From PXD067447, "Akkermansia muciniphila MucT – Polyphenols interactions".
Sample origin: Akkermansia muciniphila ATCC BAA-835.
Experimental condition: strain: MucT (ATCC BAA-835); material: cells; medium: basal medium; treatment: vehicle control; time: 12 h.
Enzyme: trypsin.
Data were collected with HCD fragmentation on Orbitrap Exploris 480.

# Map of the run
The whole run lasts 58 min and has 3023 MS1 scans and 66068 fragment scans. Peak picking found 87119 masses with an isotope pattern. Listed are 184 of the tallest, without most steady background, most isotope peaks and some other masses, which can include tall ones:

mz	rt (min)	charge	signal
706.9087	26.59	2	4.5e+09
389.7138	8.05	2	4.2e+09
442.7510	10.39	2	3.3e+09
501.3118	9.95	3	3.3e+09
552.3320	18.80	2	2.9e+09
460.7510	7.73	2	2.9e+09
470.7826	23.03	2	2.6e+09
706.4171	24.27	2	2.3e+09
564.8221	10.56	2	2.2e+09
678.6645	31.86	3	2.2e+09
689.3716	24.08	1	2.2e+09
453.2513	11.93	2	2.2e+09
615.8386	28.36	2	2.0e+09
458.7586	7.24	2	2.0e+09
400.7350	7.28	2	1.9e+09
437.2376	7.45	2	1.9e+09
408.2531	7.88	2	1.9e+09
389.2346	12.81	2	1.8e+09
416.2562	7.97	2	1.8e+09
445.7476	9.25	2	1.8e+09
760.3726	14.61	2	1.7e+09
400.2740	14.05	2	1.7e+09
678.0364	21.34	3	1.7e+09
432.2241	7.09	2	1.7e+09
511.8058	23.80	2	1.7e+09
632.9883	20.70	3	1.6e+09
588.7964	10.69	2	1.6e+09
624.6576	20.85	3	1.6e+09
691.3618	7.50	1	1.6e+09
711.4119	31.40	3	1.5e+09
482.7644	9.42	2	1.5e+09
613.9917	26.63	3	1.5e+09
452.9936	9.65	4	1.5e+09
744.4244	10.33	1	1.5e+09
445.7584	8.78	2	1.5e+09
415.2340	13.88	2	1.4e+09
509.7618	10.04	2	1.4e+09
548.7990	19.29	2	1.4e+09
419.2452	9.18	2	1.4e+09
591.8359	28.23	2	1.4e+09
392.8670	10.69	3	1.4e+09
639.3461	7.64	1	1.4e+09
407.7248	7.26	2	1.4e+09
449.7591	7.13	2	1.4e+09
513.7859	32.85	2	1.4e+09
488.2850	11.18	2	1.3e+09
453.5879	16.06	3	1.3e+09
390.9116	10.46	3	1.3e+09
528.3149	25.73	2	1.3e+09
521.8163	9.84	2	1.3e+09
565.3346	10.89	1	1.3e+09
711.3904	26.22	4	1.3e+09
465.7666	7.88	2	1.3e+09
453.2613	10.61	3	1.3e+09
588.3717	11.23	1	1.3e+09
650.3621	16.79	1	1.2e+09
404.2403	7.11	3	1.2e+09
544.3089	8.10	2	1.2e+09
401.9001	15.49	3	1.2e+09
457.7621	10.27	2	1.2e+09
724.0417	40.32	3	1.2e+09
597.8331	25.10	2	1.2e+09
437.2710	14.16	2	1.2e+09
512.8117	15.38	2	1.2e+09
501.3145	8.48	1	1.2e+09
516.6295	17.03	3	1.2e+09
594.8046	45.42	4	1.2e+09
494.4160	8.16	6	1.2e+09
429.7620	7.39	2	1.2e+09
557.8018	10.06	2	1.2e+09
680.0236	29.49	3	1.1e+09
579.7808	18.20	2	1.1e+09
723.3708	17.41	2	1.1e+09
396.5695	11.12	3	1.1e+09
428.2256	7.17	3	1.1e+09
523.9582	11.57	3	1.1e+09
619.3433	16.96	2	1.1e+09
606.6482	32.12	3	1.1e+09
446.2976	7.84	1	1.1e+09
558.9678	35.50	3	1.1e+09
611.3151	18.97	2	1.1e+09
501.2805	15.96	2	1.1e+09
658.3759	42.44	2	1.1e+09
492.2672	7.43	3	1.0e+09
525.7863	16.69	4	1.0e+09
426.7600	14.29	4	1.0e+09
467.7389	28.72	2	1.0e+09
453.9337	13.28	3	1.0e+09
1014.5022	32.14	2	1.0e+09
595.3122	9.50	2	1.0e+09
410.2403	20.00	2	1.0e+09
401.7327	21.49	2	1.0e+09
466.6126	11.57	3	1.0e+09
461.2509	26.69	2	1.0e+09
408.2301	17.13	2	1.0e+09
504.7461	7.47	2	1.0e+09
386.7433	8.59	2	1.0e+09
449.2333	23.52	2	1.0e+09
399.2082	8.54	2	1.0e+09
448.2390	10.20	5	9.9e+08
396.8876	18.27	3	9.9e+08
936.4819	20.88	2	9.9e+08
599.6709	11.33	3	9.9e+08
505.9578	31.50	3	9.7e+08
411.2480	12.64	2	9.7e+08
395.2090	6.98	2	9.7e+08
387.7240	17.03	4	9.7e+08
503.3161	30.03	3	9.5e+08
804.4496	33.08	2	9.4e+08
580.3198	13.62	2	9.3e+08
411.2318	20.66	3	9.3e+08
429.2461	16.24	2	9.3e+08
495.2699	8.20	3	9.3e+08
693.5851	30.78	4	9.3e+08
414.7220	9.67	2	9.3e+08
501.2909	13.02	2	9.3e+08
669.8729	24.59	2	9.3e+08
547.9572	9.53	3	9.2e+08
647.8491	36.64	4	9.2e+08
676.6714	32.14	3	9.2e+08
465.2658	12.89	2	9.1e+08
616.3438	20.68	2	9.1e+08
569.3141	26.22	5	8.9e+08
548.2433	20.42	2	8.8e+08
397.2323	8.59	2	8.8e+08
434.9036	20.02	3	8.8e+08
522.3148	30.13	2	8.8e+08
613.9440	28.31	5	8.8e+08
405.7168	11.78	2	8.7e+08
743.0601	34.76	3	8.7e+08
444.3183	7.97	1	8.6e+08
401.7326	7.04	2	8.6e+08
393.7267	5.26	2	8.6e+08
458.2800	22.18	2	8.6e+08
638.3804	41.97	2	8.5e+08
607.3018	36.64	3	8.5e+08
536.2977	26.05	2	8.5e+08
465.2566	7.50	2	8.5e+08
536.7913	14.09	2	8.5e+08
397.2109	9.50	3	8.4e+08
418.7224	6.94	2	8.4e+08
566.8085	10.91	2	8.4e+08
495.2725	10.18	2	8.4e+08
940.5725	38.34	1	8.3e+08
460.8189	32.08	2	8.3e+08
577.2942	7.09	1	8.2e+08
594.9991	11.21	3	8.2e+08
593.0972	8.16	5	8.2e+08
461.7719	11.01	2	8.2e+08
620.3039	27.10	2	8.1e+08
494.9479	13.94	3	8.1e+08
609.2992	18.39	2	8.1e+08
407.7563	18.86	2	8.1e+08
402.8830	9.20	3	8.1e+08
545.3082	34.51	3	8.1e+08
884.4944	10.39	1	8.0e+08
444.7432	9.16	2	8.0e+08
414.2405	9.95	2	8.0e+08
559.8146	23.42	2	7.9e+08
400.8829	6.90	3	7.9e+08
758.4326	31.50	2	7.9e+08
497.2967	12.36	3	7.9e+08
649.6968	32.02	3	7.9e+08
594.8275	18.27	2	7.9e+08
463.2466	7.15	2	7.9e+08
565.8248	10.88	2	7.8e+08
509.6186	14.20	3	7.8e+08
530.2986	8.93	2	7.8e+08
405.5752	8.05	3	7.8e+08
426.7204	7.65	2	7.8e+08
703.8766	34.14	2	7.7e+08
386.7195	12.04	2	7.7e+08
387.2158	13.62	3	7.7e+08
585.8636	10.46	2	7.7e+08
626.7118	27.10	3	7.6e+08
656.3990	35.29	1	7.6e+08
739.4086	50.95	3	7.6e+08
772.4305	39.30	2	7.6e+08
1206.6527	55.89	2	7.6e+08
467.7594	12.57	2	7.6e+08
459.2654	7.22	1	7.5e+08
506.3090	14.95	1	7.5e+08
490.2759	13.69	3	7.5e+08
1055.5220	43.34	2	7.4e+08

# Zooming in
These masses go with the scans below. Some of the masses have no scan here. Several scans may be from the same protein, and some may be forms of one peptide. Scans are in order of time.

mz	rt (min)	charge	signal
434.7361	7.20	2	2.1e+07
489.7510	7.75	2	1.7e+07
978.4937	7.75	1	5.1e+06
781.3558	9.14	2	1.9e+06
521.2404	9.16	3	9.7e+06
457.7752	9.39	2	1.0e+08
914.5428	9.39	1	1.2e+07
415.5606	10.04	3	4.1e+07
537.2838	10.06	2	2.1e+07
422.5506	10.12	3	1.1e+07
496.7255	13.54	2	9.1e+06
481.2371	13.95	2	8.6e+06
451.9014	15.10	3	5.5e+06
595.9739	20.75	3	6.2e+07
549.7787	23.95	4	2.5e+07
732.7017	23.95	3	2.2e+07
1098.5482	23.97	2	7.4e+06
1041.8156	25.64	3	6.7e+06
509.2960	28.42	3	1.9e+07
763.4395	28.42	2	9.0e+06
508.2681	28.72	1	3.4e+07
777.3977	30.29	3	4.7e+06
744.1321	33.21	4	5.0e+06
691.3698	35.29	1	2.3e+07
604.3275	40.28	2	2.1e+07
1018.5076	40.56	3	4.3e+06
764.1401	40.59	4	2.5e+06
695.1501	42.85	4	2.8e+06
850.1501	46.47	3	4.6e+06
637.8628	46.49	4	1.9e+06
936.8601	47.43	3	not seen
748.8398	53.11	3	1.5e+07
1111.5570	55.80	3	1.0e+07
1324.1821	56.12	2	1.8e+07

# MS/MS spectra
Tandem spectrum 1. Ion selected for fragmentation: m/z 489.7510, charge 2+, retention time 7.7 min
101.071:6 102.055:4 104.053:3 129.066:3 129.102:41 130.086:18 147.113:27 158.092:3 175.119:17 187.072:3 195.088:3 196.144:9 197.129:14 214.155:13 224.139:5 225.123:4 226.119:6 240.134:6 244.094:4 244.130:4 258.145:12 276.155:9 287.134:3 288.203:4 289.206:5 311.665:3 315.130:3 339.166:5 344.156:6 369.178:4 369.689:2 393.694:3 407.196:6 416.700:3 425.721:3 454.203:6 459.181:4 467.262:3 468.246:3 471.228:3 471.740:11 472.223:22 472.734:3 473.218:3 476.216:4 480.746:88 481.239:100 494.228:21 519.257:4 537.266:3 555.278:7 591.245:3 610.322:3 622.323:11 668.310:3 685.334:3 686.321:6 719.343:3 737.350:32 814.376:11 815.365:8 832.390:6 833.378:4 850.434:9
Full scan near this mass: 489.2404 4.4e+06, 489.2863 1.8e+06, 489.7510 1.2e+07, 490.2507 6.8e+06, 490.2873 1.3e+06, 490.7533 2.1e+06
Ion assignments:
147.113: y1
276.155: y2
407.196: y3
494.228: y4
622.323: y5
311.665: y5++
737.350: y6
369.178: y6++
850.434: y7
425.721: y7++
832.390: b7
416.700: b7++
129.102: y1-H2O
130.086: y1-NH3
258.145: y2-H2O
476.216: y4-H2O
719.343: y6-H2O
224.139: b2-H2O
225.123: b2-NH3
339.166: b3-H2O
467.262: b4-H2O
468.246: b4-NH3
555.278: b5-NH3
685.334: b6-H2O
686.321: b6-NH3
814.376: b7-H2O
815.365: b7-NH3
101.071: a1
214.155: a2
480.746: parent-H2O++
481.239: parent-NH3++
244.130: int. DK
102.055: imm(E)
104.053: imm(M)
Top hit: QLDKSMEK (confidence 99%)
From: Uncharacterized protein (Amuc_1213, B2URF3)

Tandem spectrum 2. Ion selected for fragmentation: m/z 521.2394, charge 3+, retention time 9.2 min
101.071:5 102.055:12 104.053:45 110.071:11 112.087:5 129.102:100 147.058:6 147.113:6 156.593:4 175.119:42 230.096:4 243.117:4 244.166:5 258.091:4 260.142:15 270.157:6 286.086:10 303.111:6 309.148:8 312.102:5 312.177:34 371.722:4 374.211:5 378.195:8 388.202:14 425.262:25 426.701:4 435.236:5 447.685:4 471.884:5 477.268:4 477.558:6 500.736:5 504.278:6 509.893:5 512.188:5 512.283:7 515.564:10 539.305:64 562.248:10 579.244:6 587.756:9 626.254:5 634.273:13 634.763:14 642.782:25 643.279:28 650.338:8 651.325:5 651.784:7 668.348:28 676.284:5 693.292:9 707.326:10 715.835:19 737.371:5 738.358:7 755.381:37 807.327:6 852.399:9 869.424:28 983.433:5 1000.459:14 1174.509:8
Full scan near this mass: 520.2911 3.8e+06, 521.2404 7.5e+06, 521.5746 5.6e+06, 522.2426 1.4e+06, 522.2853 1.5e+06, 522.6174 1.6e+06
Ion assignments:
175.119: y1
312.177: y2
156.593: y2++
425.262: y3
539.305: y4
270.157: y4++
668.348: y5
755.381: y6
378.195: y6++
869.424: y7
1000.459: y8
500.736: y8++
1174.509: y9
587.756: y9++
651.784: y10++
715.835: y11++
477.558: y11+++
260.142: b2
388.202: b3
562.248: b4
693.292: b5
807.327: b6
447.685: b7++
650.338: y5-H2O
651.325: y5-NH3
737.371: y6-H2O
738.358: y6-NH3
852.399: y7-NH3
426.701: y7-NH3++
983.433: y8-NH3
579.244: y9-NH3++
642.782: y10-H2O++
643.279: y10-NH3++
707.326: y11-NH3++
243.117: b2-NH3
515.564: parent-NH3+++
303.111: int. QC(+71.04)
101.071: imm(Q)
102.055: imm(E)
104.053: imm(M)
110.071: imm(H)
112.087: imm(R-NH3)
Top hit: MKQC(+71.04)MNSENLHR (confidence 90%)
From: Metal-sensitive transcriptional repressor (Amuc_1838, B2UN44)

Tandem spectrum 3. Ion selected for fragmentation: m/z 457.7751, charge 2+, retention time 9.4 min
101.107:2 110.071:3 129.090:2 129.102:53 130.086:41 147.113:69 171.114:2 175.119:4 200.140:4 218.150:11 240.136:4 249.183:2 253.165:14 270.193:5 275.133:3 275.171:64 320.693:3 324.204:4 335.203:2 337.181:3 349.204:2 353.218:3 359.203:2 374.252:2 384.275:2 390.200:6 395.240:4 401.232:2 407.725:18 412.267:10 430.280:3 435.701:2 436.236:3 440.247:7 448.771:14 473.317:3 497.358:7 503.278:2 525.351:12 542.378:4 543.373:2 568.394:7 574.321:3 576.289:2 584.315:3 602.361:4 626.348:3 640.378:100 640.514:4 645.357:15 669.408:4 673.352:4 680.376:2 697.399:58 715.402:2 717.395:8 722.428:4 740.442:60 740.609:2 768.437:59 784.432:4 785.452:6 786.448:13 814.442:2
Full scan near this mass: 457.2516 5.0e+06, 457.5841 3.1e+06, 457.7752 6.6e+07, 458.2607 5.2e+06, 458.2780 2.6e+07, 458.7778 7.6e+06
Ion assignments:
147.113: y1
218.150: y2
275.171: y3
390.200: y4
503.278: y5
574.321: y6
645.357: y7
401.232: y8++
270.193: b2
412.267: b4
525.351: b5
640.378: b6
320.693: b6++
697.399: b7
349.204: b7++
768.437: b8
129.102: y1-H2O
130.086: y1-NH3
200.140: y2-H2O
784.432: y8-NH3
253.165: b2-NH3
324.204: b3-NH3
395.240: b4-NH3
680.376: b7-NH3
384.275: a4
497.358: a5
669.408: a7
740.442: a8
448.771: parent-H2O++
101.107: imm(K)
Top hit: LRAAIDGAK (confidence 99%)
From: Probable transcriptional regulatory protein Amuc_0709 (Amuc_0709, B2UQ11)

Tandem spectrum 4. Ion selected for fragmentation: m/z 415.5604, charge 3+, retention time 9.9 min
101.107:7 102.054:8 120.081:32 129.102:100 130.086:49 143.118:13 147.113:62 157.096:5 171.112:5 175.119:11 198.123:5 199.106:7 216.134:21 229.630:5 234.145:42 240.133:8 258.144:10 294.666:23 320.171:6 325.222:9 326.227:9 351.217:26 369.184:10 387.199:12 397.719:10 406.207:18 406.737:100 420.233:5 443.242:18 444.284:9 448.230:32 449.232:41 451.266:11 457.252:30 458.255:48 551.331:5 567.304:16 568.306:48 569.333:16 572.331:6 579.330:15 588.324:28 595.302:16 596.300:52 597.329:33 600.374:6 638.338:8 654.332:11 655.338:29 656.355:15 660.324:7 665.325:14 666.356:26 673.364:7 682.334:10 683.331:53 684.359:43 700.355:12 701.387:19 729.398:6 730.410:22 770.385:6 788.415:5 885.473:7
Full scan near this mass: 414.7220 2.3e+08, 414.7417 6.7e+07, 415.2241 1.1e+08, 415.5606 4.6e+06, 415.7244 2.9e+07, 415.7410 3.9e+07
Ion assignments:
175.119: y1
660.324: y5
788.415: y6
885.473: y7
443.242: y7++
171.112: b2
258.144: b3
240.133: b3-H2O
567.304: b6-NH3
143.118: a2
101.107: imm(K)
102.054: imm(E)
568.306: b6-NH3 iso1
Top hit: AVSTPKENIER picked at isotope +1 (confidence 80%)
From: Probable transcriptional regulatory protein Amuc_0709 (Amuc_0709, B2UQ11), if the peptide is right

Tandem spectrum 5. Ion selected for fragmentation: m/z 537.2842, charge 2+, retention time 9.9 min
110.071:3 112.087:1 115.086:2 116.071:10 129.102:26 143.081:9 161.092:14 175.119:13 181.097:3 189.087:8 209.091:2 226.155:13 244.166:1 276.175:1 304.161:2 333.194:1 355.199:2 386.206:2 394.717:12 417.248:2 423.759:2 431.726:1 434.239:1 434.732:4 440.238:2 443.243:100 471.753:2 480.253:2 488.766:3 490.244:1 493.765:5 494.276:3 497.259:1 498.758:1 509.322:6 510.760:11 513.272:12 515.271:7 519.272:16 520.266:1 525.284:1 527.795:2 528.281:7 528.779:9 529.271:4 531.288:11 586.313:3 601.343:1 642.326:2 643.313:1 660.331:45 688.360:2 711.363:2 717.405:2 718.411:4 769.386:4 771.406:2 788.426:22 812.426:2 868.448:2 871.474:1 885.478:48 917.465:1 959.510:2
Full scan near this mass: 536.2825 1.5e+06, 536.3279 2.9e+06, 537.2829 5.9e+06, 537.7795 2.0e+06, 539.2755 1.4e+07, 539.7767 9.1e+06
Ion assignments:
175.119: y1
304.161: y2
417.248: y3
531.288: y4
660.331: y5
788.426: y6
394.717: y6++
885.478: y7
443.243: y7++
493.765: y8++
189.087: b2
642.326: y5-H2O
771.406: y6-NH3
386.206: y6-NH3++
868.448: y7-NH3
434.239: y7-H2O++
434.732: y7-NH3++
161.092: a2
528.281: parent-H2O++
226.155: int. PK
355.199: int. PKE
711.363: int. PKENIE
112.087: imm(R-NH3)
528.779: parent-H2O++ iso1
Top hit: STPKENIER (confidence 99%)
From: Probable transcriptional regulatory protein Amuc_0709 (Amuc_0709, B2UQ11)

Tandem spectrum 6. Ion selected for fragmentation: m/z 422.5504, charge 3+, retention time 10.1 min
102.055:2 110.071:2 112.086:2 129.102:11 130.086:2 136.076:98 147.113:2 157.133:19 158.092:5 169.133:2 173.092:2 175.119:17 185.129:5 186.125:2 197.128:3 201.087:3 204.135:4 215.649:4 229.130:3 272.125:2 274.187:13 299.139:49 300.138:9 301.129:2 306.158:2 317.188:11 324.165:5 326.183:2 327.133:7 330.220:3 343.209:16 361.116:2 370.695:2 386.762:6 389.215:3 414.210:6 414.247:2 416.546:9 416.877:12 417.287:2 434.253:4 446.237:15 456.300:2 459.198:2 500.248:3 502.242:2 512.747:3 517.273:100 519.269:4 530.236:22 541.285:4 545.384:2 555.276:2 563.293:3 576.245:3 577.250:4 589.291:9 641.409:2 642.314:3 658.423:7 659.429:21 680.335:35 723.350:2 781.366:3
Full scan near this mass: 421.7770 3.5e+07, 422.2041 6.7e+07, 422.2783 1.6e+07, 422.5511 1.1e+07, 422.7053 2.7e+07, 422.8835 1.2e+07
Against scan 1, the neutral mass is about 287.14 Da heavier. Shifted by that mass, divided by the ion's charge: that scan's y1 to 434.253 (y3 here), y2 to 563.293 (y4 here), y4 to 781.366 (y6 here), y6++ to 512.747 (y8++ here).
Ion assignments:
175.119: y1
306.158: y2
434.253: y3
563.293: y4
781.366: y6
512.747: y8++
158.092: y1-NH3
555.276: b5-NH3
416.546: parent-H2O+++
416.877: parent-NH3+++
102.055: imm(E)
112.086: imm(R-NH3)
Top hit: QLDKSMEKMR (confidence 90%)
From: Uncharacterized protein (Amuc_1213, B2URF3)

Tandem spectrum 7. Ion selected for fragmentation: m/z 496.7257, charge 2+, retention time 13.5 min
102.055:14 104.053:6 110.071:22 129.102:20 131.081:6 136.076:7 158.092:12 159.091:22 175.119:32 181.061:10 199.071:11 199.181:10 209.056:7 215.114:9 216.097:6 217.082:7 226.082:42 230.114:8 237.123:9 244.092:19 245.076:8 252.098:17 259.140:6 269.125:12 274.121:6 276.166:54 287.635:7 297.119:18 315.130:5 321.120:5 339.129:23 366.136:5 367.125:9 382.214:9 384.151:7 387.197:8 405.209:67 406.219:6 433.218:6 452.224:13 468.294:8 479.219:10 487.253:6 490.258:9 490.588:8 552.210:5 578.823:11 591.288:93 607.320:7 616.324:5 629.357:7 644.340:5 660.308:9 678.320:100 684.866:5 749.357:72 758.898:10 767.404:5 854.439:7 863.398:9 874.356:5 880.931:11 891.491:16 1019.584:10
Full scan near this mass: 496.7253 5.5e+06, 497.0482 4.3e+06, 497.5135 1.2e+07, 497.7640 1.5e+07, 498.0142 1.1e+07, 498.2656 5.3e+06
Ion assignments:
175.119: y1
276.166: y2
405.209: y3
591.288: y4
678.320: y5
749.357: y6
863.398: y7
244.092: b2
315.130: b3
158.092: y1-NH3
259.140: y2-NH3
387.197: y3-H2O
287.635: y4-NH3++
660.308: y5-H2O
226.082: b2-H2O
297.119: b3-H2O
384.151: b4-H2O
102.055: a1
216.097: a2
274.121: int. SW
159.091: imm(W)
Top hit: ENASWETR (confidence 99%)
From: Glycosyltransferase family 1 protein (Amuc_2085, B2UPL6)

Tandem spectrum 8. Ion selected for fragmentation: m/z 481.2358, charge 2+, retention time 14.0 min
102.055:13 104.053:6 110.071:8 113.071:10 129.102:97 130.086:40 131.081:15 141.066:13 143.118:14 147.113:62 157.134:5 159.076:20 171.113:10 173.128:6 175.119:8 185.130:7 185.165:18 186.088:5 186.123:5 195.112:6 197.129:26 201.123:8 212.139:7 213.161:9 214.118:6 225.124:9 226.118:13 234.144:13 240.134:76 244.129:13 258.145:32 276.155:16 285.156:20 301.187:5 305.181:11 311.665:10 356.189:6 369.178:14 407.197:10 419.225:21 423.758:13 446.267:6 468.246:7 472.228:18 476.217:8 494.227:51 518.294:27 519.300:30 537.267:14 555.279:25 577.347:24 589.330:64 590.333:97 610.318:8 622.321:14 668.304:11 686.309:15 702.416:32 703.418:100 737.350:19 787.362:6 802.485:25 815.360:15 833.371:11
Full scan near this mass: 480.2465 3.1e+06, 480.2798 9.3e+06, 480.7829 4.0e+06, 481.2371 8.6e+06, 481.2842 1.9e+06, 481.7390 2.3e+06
Against scan 1, the neutral mass is about 17.03 Da lighter. Recurring here: that scan's y1, y2, y3, y4, y5, y5++, y6 and y6++. Shifted by that mass: that scan's b7 to 815.360.
Ion assignments:
147.113: y1
276.155: y2
407.197: y3
494.227: y4
622.321: y5
311.665: y5++
737.350: y6
369.178: y6++
225.124: b2
468.246: b4
555.279: b5
815.360: b7
129.102: y1-H2O
130.086: y1-NH3
258.145: y2-H2O
476.217: y4-H2O
537.267: b5-H2O
668.304: b6-H2O
197.129: a2
787.362: a7
472.228: parent-H2O++
102.055: imm(E)
104.053: imm(M)
Top hit: (-17.03)-QLDKSMEK (confidence 99%)
From: Uncharacterized protein (Amuc_1213, B2URF3)
Probably co-isolated: GTVLAVNASK, charge 2, m/z 480.28; its peaks: b2 159.076, y2 234.144, y3 305.181, y4 419.225, y5 518.294, y6 589.330, y7 702.416

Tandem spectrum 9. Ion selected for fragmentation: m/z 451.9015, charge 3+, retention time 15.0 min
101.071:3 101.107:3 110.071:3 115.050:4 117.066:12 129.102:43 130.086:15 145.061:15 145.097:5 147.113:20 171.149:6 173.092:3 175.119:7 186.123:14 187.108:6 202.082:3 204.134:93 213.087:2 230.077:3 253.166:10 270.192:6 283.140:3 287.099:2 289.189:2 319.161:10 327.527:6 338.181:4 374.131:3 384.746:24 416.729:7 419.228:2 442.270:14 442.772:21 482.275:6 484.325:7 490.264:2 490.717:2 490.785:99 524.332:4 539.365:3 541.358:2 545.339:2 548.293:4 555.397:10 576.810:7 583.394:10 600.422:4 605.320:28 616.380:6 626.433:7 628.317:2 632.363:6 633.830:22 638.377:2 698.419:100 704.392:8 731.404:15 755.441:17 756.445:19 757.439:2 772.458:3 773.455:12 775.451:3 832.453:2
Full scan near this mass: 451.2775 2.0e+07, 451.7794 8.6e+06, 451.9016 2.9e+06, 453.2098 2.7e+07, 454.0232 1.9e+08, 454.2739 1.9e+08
Ion assignments:
175.119: y1
541.358: y4
384.746: y6++
490.785: y8++
548.293: y9++
576.810: y10++
605.320: y11++
633.830: y12++
145.061: b2
202.082: b3
374.131: b5
524.332: y4-NH3
638.377: y5-NH3
482.275: y8-NH3++
117.066: a2
230.077: int. GGD
287.099: int. GGGD
Top hit: SGGGDPDLNPRLR (confidence 99%)
From: Probable transcriptional regulatory protein Amuc_0709 (Amuc_0709, B2UQ11)
Probably co-isolated: LRITVDGK, charge 2, m/z 451.28; its peaks: y1 147.113, y2 204.134, b2 270.192, y3 319.161, b4 484.325, b5 583.394, y6 632.363, b6 698.419, b7 755.441

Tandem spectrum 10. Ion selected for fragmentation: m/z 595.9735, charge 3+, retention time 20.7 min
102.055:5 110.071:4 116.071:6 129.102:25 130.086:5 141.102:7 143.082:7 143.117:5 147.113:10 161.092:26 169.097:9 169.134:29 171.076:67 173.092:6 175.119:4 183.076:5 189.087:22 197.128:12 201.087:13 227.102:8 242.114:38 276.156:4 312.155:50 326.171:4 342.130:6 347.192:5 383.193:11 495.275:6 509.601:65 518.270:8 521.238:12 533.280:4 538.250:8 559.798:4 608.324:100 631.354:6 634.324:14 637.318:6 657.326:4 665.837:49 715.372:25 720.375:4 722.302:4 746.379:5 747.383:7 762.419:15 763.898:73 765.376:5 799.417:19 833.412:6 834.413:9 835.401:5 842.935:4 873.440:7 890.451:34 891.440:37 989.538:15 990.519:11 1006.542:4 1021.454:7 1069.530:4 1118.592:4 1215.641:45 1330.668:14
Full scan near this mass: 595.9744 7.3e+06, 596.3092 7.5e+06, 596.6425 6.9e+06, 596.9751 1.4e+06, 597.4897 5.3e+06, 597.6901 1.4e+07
Ion assignments: no ion series assigned
Top hit: none found

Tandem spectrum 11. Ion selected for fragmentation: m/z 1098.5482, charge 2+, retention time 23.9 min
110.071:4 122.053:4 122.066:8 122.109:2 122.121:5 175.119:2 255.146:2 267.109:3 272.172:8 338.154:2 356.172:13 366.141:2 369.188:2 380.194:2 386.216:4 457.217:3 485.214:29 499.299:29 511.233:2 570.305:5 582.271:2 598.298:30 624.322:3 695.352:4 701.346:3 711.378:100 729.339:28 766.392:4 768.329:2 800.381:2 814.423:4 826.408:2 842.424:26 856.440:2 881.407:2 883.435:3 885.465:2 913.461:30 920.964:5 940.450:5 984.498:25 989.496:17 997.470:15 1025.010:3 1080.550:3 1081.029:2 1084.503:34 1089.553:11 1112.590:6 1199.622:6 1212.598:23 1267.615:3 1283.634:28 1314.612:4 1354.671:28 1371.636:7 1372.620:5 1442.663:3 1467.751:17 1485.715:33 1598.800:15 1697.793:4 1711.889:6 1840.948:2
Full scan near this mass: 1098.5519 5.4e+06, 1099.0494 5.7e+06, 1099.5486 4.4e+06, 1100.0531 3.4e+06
Ion assignments:
175.119: y1
272.172: y2
386.216: y3
499.299: y4
711.378: y6
826.408: y7
883.435: y8
940.450: y9
997.470: y10
1084.503: y11
1212.598: y12
1283.634: y13
1354.671: y14
1467.751: y15
1598.800: y16
1711.889: y17
856.440: y17++
920.964: y18++
989.496: y19++
1025.010: y20++
356.172: b3
485.214: b4
598.298: b5
729.339: b6
842.424: b7
913.461: b8
984.498: b9
1112.590: b10
1199.622: b11
1485.715: b15
1697.793: b17
255.146: y2-NH3
369.188: y3-NH3
457.217: a4
570.305: a5
701.346: a6
814.423: a7
885.465: a8
267.109: int. HE
380.194: int. HEI
511.233: int. HEIM
110.071: imm(H)
Top hit: FAHEIMLAAKSGGGDPDLNPR (confidence 99%)
From: Probable transcriptional regulatory protein Amuc_0709 (Amuc_0709, B2UQ11)

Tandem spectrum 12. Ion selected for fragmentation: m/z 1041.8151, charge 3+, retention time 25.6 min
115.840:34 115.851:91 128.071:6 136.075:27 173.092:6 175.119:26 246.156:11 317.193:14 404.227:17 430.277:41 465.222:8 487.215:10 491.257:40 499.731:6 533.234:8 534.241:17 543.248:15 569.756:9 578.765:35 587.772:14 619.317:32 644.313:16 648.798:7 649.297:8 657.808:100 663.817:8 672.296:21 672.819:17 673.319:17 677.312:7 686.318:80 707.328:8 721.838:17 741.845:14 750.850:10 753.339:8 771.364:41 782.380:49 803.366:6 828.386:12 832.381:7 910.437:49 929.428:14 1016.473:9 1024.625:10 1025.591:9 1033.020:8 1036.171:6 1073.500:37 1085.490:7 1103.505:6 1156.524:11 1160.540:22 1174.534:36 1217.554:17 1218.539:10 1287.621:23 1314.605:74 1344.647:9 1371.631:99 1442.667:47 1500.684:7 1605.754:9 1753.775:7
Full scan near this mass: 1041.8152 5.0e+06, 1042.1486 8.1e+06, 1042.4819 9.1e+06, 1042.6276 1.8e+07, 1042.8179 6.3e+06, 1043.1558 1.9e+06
Ion assignments: no ion series assigned
Top hit: unassigned

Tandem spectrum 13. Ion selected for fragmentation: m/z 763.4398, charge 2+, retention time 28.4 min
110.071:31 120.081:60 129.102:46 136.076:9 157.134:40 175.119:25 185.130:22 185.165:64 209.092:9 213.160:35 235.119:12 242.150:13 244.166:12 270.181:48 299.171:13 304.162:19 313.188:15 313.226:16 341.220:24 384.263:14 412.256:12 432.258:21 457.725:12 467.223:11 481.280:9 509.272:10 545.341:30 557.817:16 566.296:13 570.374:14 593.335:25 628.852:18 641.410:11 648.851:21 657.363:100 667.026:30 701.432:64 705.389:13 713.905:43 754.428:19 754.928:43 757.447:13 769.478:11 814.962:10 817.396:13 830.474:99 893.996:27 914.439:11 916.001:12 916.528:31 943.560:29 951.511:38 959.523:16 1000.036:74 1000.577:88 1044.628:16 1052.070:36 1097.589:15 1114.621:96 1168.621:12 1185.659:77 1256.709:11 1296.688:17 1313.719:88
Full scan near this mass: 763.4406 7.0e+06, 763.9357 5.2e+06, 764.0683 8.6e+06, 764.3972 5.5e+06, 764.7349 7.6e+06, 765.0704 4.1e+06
Ion assignments:
175.119: y1
304.162: y2
432.258: y3
545.341: y4
701.432: y6
830.474: y7
943.560: y8
1000.577: y9
1114.621: y10
557.817: y10++
1185.659: y11
593.335: y11++
1256.709: y12
628.852: y12++
1313.719: y13
657.363: y13++
713.905: y14++
213.160: b2
270.181: b3
341.220: b4
412.256: b5
1097.589: y10-NH3
1296.688: y13-NH3
648.851: y13-NH3++
705.389: y14-NH3++
509.272: b6-NH3
566.296: b7-NH3
185.165: a2
313.226: a4
384.263: a5
754.428: parent-H2O++
754.928: parent-NH3++
242.150: int. LGA
313.188: int. LGAA
Top hit: VLGAANGIEGVLKER (confidence 99%)
From: Pyrophosphate--fructose 6-phosphate 1-phosphotransferase (pfp, B2UM45)

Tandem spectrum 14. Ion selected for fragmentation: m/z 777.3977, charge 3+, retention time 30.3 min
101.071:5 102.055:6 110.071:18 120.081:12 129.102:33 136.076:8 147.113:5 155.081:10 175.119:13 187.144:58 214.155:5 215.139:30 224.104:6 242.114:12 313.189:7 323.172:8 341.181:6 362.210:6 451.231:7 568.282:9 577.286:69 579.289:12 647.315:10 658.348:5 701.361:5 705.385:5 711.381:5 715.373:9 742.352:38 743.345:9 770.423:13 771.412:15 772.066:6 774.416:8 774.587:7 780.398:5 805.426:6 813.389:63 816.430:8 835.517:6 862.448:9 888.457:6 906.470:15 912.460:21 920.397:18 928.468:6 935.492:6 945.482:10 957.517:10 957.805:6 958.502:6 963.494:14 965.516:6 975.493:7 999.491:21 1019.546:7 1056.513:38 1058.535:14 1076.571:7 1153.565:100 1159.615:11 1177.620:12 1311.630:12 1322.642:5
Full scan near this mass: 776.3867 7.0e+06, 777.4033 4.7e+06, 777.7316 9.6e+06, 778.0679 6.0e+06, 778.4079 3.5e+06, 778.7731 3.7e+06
Ion assignments:
175.119: y1
451.231: y3
579.289: y4
742.352: y5
813.389: y6
912.460: y7
999.491: y8
1056.513: y9
1153.565: y10
577.286: y10++
1311.630: y12
1058.535: y20++
215.139: b2
362.210: b3
906.470: b9
1019.546: b10
1076.571: b11
1177.620: b12
568.282: y10-H2O++
647.315: y12-H2O++
888.457: b9-H2O
1159.615: b12-H2O
701.361: b15-NH3++
187.144: a2
155.081: int. PG
224.104: int. PGS-H2O
242.114: int. PGS
341.181: int. PGSV
101.071: imm(Q)
102.055: imm(E)
120.081: imm(F)
136.076: imm(Y)
Top hit: TLFTKNGGSIGTPGSVAYQFER (confidence 99%)
From: Probable transcriptional regulatory protein Amuc_0709 (Amuc_0709, B2UQ11)

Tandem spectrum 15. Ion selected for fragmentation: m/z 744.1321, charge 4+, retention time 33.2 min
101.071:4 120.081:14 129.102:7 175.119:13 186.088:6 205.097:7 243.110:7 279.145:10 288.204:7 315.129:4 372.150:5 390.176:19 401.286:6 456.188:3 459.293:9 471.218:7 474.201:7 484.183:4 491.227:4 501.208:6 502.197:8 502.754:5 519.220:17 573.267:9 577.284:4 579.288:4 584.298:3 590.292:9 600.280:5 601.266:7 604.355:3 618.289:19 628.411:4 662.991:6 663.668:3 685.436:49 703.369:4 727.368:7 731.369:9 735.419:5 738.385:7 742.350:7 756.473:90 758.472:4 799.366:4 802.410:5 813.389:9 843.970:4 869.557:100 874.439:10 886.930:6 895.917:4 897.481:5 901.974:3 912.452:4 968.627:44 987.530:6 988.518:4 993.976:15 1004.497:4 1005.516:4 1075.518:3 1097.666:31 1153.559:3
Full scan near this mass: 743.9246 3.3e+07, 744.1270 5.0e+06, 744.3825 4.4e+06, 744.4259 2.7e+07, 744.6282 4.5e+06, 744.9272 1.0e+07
Relative to scan 14, the neutral mass is about 643.33 Da heavier. Shared peaks include that scan's y1, y4, y5, y6, y7, y10 and y10++.
Ion assignments:
175.119: y1
579.288: y4
742.350: y5
813.389: y6
912.452: y7
1153.559: y10
577.284: y10++
703.369: b13++
727.368: b7-H2O
987.530: b9-H2O
988.518: b9-NH3
901.974: b18-H2O++
101.071: imm(Q)
120.081: imm(F)
Top hit: SASELRTLFTKNGGSIGTPGSVAYQFER (confidence 90%)
From: Probable transcriptional regulatory protein Amuc_0709 (Amuc_0709, B2UQ11)
Probably co-isolated: FGGQEVIAGNIIIR, charge 2, m/z 743.92; its peaks: b2 205.097, y2 288.204, b4 390.176, y3 401.286, b5 519.220, b6 618.289, y5 628.411, y6 685.436, b7 731.369, y7 756.473, b8 802.410, y8 869.557, y9 968.627, y10 1097.666

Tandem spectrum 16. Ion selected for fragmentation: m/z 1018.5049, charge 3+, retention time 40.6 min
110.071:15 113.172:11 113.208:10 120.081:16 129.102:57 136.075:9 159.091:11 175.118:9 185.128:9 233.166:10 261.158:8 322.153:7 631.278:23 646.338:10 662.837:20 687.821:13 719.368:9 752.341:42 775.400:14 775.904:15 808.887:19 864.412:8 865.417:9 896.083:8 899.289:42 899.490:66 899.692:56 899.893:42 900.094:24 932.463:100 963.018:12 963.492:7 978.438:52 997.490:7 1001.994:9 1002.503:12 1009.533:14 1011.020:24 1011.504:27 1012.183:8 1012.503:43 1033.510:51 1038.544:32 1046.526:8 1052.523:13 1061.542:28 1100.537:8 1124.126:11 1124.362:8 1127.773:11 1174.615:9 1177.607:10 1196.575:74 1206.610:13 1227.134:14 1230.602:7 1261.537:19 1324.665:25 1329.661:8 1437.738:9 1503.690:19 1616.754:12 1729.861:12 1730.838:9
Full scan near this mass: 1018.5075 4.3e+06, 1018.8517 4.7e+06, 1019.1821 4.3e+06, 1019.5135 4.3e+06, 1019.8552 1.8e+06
Ion assignments:
175.118: y1
932.463: y9
1033.510: y10
1196.575: y11
1324.665: y12
662.837: y12++
1437.738: y13
719.368: y13++
1038.544: y19++
261.158: b2
978.438: b8
1261.537: b11
631.278: b11++
687.821: b12++
1503.690: b13
752.341: b13++
1616.754: b14
808.887: b14++
1729.861: b15
865.417: b15++
1011.020: b17++
1061.542: b18++
1001.994: b17-H2O++
1002.503: b17-NH3++
1052.523: b18-H2O++
233.166: a2
1012.503: parent-H2O+++
185.128: int. AL
120.081: imm(F)
136.075: imm(Y)
Top hit: LFDMAREDPGELELLKYTPASALGSC(+71.04)R (confidence 35%)
From: Pyrophosphate--fructose 6-phosphate 1-phosphotransferase (pfp, B2UM45), if the peptide is right

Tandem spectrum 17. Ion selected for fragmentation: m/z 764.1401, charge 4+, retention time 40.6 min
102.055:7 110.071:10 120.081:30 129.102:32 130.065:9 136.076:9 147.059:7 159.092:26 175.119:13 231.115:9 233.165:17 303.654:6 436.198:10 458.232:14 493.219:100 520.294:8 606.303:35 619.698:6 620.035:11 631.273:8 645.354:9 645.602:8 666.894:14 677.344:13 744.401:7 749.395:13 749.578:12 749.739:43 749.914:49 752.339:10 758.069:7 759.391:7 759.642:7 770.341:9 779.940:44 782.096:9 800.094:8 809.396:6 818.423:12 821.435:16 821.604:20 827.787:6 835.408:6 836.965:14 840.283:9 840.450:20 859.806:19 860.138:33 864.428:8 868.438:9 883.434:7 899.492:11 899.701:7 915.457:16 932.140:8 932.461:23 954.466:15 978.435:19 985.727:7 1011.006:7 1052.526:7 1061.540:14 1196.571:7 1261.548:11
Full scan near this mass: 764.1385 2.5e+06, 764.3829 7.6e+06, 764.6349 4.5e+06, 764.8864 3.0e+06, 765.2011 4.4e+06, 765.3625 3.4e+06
Ion assignments:
175.119: y1
436.198: y3
493.219: y4
606.303: y5
303.654: y5++
677.344: y6
835.408: y8
932.461: y9
1196.571: y11
840.450: y15++
978.435: b8
1261.548: b11
631.273: b11++
752.339: b13++
1011.006: b17++
1052.526: b18-H2O++
233.165: a2
102.055: imm(E)
120.081: imm(F)
136.076: imm(Y)
Top hit: LFDMAREDPGELELLKYTPASALGSC(+71.04)R (confidence 40%)
From: Pyrophosphate--fructose 6-phosphate 1-phosphotransferase (pfp, B2UM45), if the peptide is right

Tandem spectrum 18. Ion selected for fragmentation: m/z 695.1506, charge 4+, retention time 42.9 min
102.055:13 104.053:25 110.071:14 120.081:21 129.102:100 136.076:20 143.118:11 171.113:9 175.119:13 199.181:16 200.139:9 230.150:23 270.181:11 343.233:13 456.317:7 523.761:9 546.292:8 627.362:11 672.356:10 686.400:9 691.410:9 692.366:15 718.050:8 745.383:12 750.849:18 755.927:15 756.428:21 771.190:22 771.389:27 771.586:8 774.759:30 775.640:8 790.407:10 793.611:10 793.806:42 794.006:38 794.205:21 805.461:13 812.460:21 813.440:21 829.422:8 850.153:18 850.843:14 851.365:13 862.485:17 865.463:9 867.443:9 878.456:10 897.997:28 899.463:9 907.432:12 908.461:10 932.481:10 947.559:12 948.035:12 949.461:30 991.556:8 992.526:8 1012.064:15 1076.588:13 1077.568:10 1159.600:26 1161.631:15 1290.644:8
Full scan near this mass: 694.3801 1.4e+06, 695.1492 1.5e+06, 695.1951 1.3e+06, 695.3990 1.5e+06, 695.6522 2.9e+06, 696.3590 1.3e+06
Ion assignments:
175.119: y1
627.362: y10++
691.410: y11++
755.927: y12++
805.461: y13++
862.485: y14++
897.997: y15++
1012.064: y17++
1076.588: y18++
718.050: y18+++
1161.631: y20++
774.759: y20+++
812.460: y21+++
850.153: y22+++
230.150: b2
343.233: b3
456.317: b4
771.389: y6-NH3
102.055: imm(E)
756.428: y12++ iso1
Top hit: TKLIGLEEVANVEKLVPREWINAR (confidence 99%)
From: Pyrophosphate--fructose 6-phosphate 1-phosphotransferase (pfp, B2UM45)

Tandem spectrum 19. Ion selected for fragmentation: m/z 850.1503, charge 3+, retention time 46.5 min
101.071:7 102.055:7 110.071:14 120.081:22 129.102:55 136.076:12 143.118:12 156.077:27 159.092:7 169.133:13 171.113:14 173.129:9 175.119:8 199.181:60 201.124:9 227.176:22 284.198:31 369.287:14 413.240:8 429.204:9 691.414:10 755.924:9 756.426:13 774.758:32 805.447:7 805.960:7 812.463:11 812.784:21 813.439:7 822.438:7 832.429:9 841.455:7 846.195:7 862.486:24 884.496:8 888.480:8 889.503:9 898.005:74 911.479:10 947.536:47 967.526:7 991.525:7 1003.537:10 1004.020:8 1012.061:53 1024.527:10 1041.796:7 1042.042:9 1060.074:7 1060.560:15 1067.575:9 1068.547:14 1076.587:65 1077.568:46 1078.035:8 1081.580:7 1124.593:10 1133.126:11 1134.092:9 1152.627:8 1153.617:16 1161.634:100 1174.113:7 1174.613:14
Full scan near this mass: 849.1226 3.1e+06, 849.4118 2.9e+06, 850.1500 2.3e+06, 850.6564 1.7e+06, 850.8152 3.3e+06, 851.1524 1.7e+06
Compared with scan 18, the neutral mass is about 229.14 Da lighter. Recurring here: that scan's y11++, y12++, y14++, y15++, y17++, y18++, y20++ and y20+++. Shifted by that mass: that scan's b4 to 227.176 (b2 here).
Ion assignments:
175.119: y1
691.414: y11++
755.924: y12++
862.486: y14++
898.005: y15++
947.536: y16++
1012.061: y17++
1076.587: y18++
1133.126: y19++
1161.634: y20++
774.758: y20+++
227.176: b2
284.198: b3
1024.527: y8-NH3
889.503: y15-NH3++
1003.537: y17-NH3++
1067.575: y18-H2O++
1152.627: y20-H2O++
199.181: a2
143.118: int. IG-CO
171.113: int. IG
413.240: int. IGLE
102.055: imm(E)
159.092: imm(W)
756.426: y12++ iso1
Top hit: LIGLEEVANVEKLVPREWINAR (confidence 99%)
From: Pyrophosphate--fructose 6-phosphate 1-phosphotransferase (pfp, B2UM45)

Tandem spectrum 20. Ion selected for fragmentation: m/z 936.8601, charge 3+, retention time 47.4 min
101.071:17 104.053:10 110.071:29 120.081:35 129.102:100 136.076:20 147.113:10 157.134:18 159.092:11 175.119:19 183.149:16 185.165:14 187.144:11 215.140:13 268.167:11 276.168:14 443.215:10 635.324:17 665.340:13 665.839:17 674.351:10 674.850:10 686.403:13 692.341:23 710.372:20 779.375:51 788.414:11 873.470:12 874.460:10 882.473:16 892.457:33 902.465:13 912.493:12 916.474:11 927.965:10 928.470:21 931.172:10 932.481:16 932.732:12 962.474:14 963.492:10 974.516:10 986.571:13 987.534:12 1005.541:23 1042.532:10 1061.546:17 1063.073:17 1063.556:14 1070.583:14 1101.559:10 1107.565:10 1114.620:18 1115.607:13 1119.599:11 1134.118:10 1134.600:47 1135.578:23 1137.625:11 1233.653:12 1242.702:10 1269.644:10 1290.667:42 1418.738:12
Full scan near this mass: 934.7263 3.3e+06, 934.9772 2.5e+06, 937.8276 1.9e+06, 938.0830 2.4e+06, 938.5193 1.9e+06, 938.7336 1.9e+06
Ion assignments:
147.113: y1
873.470: y8
986.571: y9
1114.620: y10
1242.702: y11
1134.118: y21++
443.215: b4
1269.644: b12
635.324: b12++
129.102: y1-H2O
185.165: a2
931.172: parent-NH3+++
101.071: imm(Q)
Top hit: VLDDVKDNAAVEIAIKQLNALTQQAK (confidence 90%)
From: Uncharacterized protein (Amuc_1213, B2URF3)

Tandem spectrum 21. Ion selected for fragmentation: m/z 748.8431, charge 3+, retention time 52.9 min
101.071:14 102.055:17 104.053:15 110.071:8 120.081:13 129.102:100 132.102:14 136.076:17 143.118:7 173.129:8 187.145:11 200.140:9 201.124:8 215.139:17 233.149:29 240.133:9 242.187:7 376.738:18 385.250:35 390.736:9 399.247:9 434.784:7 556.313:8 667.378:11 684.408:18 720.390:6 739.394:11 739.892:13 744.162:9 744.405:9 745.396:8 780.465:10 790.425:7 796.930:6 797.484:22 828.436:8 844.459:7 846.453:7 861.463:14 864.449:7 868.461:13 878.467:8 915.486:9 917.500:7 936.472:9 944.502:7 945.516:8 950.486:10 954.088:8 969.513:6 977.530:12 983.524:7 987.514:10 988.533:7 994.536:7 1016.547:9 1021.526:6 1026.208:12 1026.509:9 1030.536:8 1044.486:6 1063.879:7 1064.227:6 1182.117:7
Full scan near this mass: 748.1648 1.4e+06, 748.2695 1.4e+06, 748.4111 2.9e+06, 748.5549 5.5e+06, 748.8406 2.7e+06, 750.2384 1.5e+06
Ion assignments: no ion series assigned
Top hit: no confident match

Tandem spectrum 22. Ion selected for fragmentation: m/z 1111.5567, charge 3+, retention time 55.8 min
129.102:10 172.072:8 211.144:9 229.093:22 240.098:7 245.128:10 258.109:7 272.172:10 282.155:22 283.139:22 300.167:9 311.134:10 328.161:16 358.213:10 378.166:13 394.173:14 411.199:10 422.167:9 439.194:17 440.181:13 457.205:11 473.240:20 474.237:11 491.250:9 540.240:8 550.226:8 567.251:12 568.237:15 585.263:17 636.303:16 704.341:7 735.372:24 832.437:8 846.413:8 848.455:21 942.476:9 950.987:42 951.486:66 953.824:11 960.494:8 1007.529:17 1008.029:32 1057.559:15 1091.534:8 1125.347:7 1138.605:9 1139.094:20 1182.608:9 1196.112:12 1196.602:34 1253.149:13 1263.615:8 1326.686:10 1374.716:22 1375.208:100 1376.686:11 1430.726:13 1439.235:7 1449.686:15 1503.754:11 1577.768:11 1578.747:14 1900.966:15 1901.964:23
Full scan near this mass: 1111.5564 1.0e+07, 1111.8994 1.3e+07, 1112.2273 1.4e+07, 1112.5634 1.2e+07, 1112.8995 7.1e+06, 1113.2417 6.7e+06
Ion assignments:
272.172: y2
704.341: y6
832.437: y7
960.494: y8
1091.534: y9
1263.615: y11
1449.686: y13
1900.966: y17
950.987: y17++
1007.529: y18++
1138.605: y20++
1196.112: y21++
1374.716: y24++
172.072: b2
229.093: b3
328.161: b4
457.205: b5
585.263: b6
942.476: b9
311.134: b4-NH3
439.194: b5-H2O
440.181: b5-NH3
567.251: b6-H2O
568.237: b6-NH3
300.167: a4
358.213: int. PFI
378.166: int. DYV
473.240: int. PFID
491.250: int. IDYV
636.303: int. PFIDY
735.372: int. PFIDYV
951.486: y17++ iso1
1008.029: y18++ iso1
1901.964: y17 iso1
Top hit: GNGVEQPFIDYVLPLIQGETAMQKECSLPR (confidence 99%)
From: Pyrophosphate--fructose 6-phosphate 1-phosphotransferase (pfp, B2UM45)

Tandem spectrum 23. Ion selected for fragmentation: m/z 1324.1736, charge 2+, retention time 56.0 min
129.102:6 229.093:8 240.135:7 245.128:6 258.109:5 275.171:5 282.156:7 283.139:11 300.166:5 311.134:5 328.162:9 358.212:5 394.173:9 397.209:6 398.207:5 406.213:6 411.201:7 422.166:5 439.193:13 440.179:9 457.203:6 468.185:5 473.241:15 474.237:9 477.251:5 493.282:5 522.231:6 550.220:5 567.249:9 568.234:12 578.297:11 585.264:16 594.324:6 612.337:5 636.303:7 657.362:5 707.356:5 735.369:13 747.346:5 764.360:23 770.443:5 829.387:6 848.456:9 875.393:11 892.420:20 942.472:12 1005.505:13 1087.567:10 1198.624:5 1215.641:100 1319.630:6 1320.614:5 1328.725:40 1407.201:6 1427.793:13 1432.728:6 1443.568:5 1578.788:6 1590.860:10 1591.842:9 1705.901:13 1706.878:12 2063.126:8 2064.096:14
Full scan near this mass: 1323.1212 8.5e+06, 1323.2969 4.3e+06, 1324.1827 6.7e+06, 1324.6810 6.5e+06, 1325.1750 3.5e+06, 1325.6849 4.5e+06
Relative to scan 22, this peptide measures about 685.32 Da lighter. Shared peaks include that scan's b3, b4, b5, b6 and b9. Shifted by that mass: that scan's y8 to 275.171 (y2 here), y9 to 406.213 (y3 here), y11 to 578.297 (y5 here), y13 to 764.360 (y7 here), y17 to 1215.641 (y11 here).
Ion assignments:
275.171: y2
406.213: y3
477.251: y4
578.297: y5
764.360: y7
892.420: y8
1005.505: y9
1215.641: y11
1328.725: y12
1427.793: y13
1590.860: y14
1705.901: y15
229.093: b3
328.162: b4
457.203: b5
585.264: b6
829.387: b8
942.472: b9
1319.630: b12
129.102: y1-H2O
875.393: y8-NH3
1198.624: y11-NH3
1087.567: y19-NH3++
311.134: b4-NH3
439.193: b5-H2O
440.179: b5-NH3
567.249: b6-H2O
568.234: b6-NH3
300.166: a4
245.128: int. PF
258.109: int. EQ
358.212: int. PFI
473.241: int. PFID
636.303: int. PFIDY
735.369: int. PFIDYV
Top hit: GNGVEQPFIDYVLPLIQGETAMQK (confidence 99%)
From: Pyrophosphate--fructose 6-phosphate 1-phosphotransferase (pfp, B2UM45)

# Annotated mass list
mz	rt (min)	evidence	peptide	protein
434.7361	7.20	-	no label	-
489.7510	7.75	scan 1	QLDKSMEK	Uncharacterized protein (B2URF3)
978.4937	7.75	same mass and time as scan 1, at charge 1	QLDKSMEK	Uncharacterized protein (B2URF3)
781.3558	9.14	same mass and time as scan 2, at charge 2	MKQC(+71.04)MNSENLHR	Metal-sensitive transcriptional repressor (B2UN44)
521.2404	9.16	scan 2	MKQC(+71.04)MNSENLHR	Metal-sensitive transcriptional repressor (B2UN44)
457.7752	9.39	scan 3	LRAAIDGAK	Amuc_0709
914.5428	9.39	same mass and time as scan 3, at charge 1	LRAAIDGAK	Amuc_0709
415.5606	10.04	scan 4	AVSTPKENIER picked at isotope +1 (uncertain)	Amuc_0709, if the peptide is right
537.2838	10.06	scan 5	STPKENIER	Amuc_0709
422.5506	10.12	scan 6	QLDKSMEKMR	Uncharacterized protein (B2URF3)
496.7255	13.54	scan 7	ENASWETR	Glycosyltransferase family 1 protein (B2UPL6)
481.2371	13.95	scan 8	(-17.03)-QLDKSMEK	Uncharacterized protein (B2URF3)
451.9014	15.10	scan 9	SGGGDPDLNPRLR	Amuc_0709
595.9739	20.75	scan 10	no label	-
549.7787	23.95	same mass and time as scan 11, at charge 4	FAHEIMLAAKSGGGDPDLNPR	Amuc_0709
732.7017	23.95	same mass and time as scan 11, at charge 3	FAHEIMLAAKSGGGDPDLNPR	Amuc_0709
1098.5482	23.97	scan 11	FAHEIMLAAKSGGGDPDLNPR	Amuc_0709
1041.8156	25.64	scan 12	no label	-
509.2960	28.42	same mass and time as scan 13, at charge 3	VLGAANGIEGVLKER	pfp
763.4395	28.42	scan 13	VLGAANGIEGVLKER	pfp
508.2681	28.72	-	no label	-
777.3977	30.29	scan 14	TLFTKNGGSIGTPGSVAYQFER	Amuc_0709
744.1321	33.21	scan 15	SASELRTLFTKNGGSIGTPGSVAYQFER	Amuc_0709
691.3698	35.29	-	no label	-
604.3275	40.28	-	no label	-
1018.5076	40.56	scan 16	LFDMAREDPGELELLKYTPASALGSC(+71.04)R (only a guess)	pfp, if the peptide is right
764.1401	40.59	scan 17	LFDMAREDPGELELLKYTPASALGSC(+71.04)R (only a guess)	pfp, if the peptide is right
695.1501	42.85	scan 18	TKLIGLEEVANVEKLVPREWINAR	pfp
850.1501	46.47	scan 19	LIGLEEVANVEKLVPREWINAR	pfp
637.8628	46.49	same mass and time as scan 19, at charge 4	LIGLEEVANVEKLVPREWINAR	pfp
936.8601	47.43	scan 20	VLDDVKDNAAVEIAIKQLNALTQQAK	Uncharacterized protein (B2URF3)
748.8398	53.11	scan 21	no label	-
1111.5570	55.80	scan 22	GNGVEQPFIDYVLPLIQGETAMQKECSLPR	pfp
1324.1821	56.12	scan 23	GNGVEQPFIDYVLPLIQGETAMQK	pfp

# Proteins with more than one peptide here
- Scans 1, 6, 8 and 20: 3 peptides of Uncharacterized protein (Amuc_1213, B2URF3). These scans cover residues 44-79 of its 147 residues.
- Scans 3, 5, 9, 11, 14 and 15: 6 peptides of Probable transcriptional regulatory protein Amuc_0709 (Amuc_0709, B2UQ11). These scans cover residues 28-57, 60-68 and 109-136 of its 251 residues. Scan 4 may belong here too.
- Scans 13, 18, 19, 22 and 23: 5 peptides of Pyrophosphate--fructose 6-phosphate 1-phosphotransferase (pfp, B2UM45). These scans cover residues 40-54 and 347-400 of its 414 residues. Scans 16 and 17 may belong here too.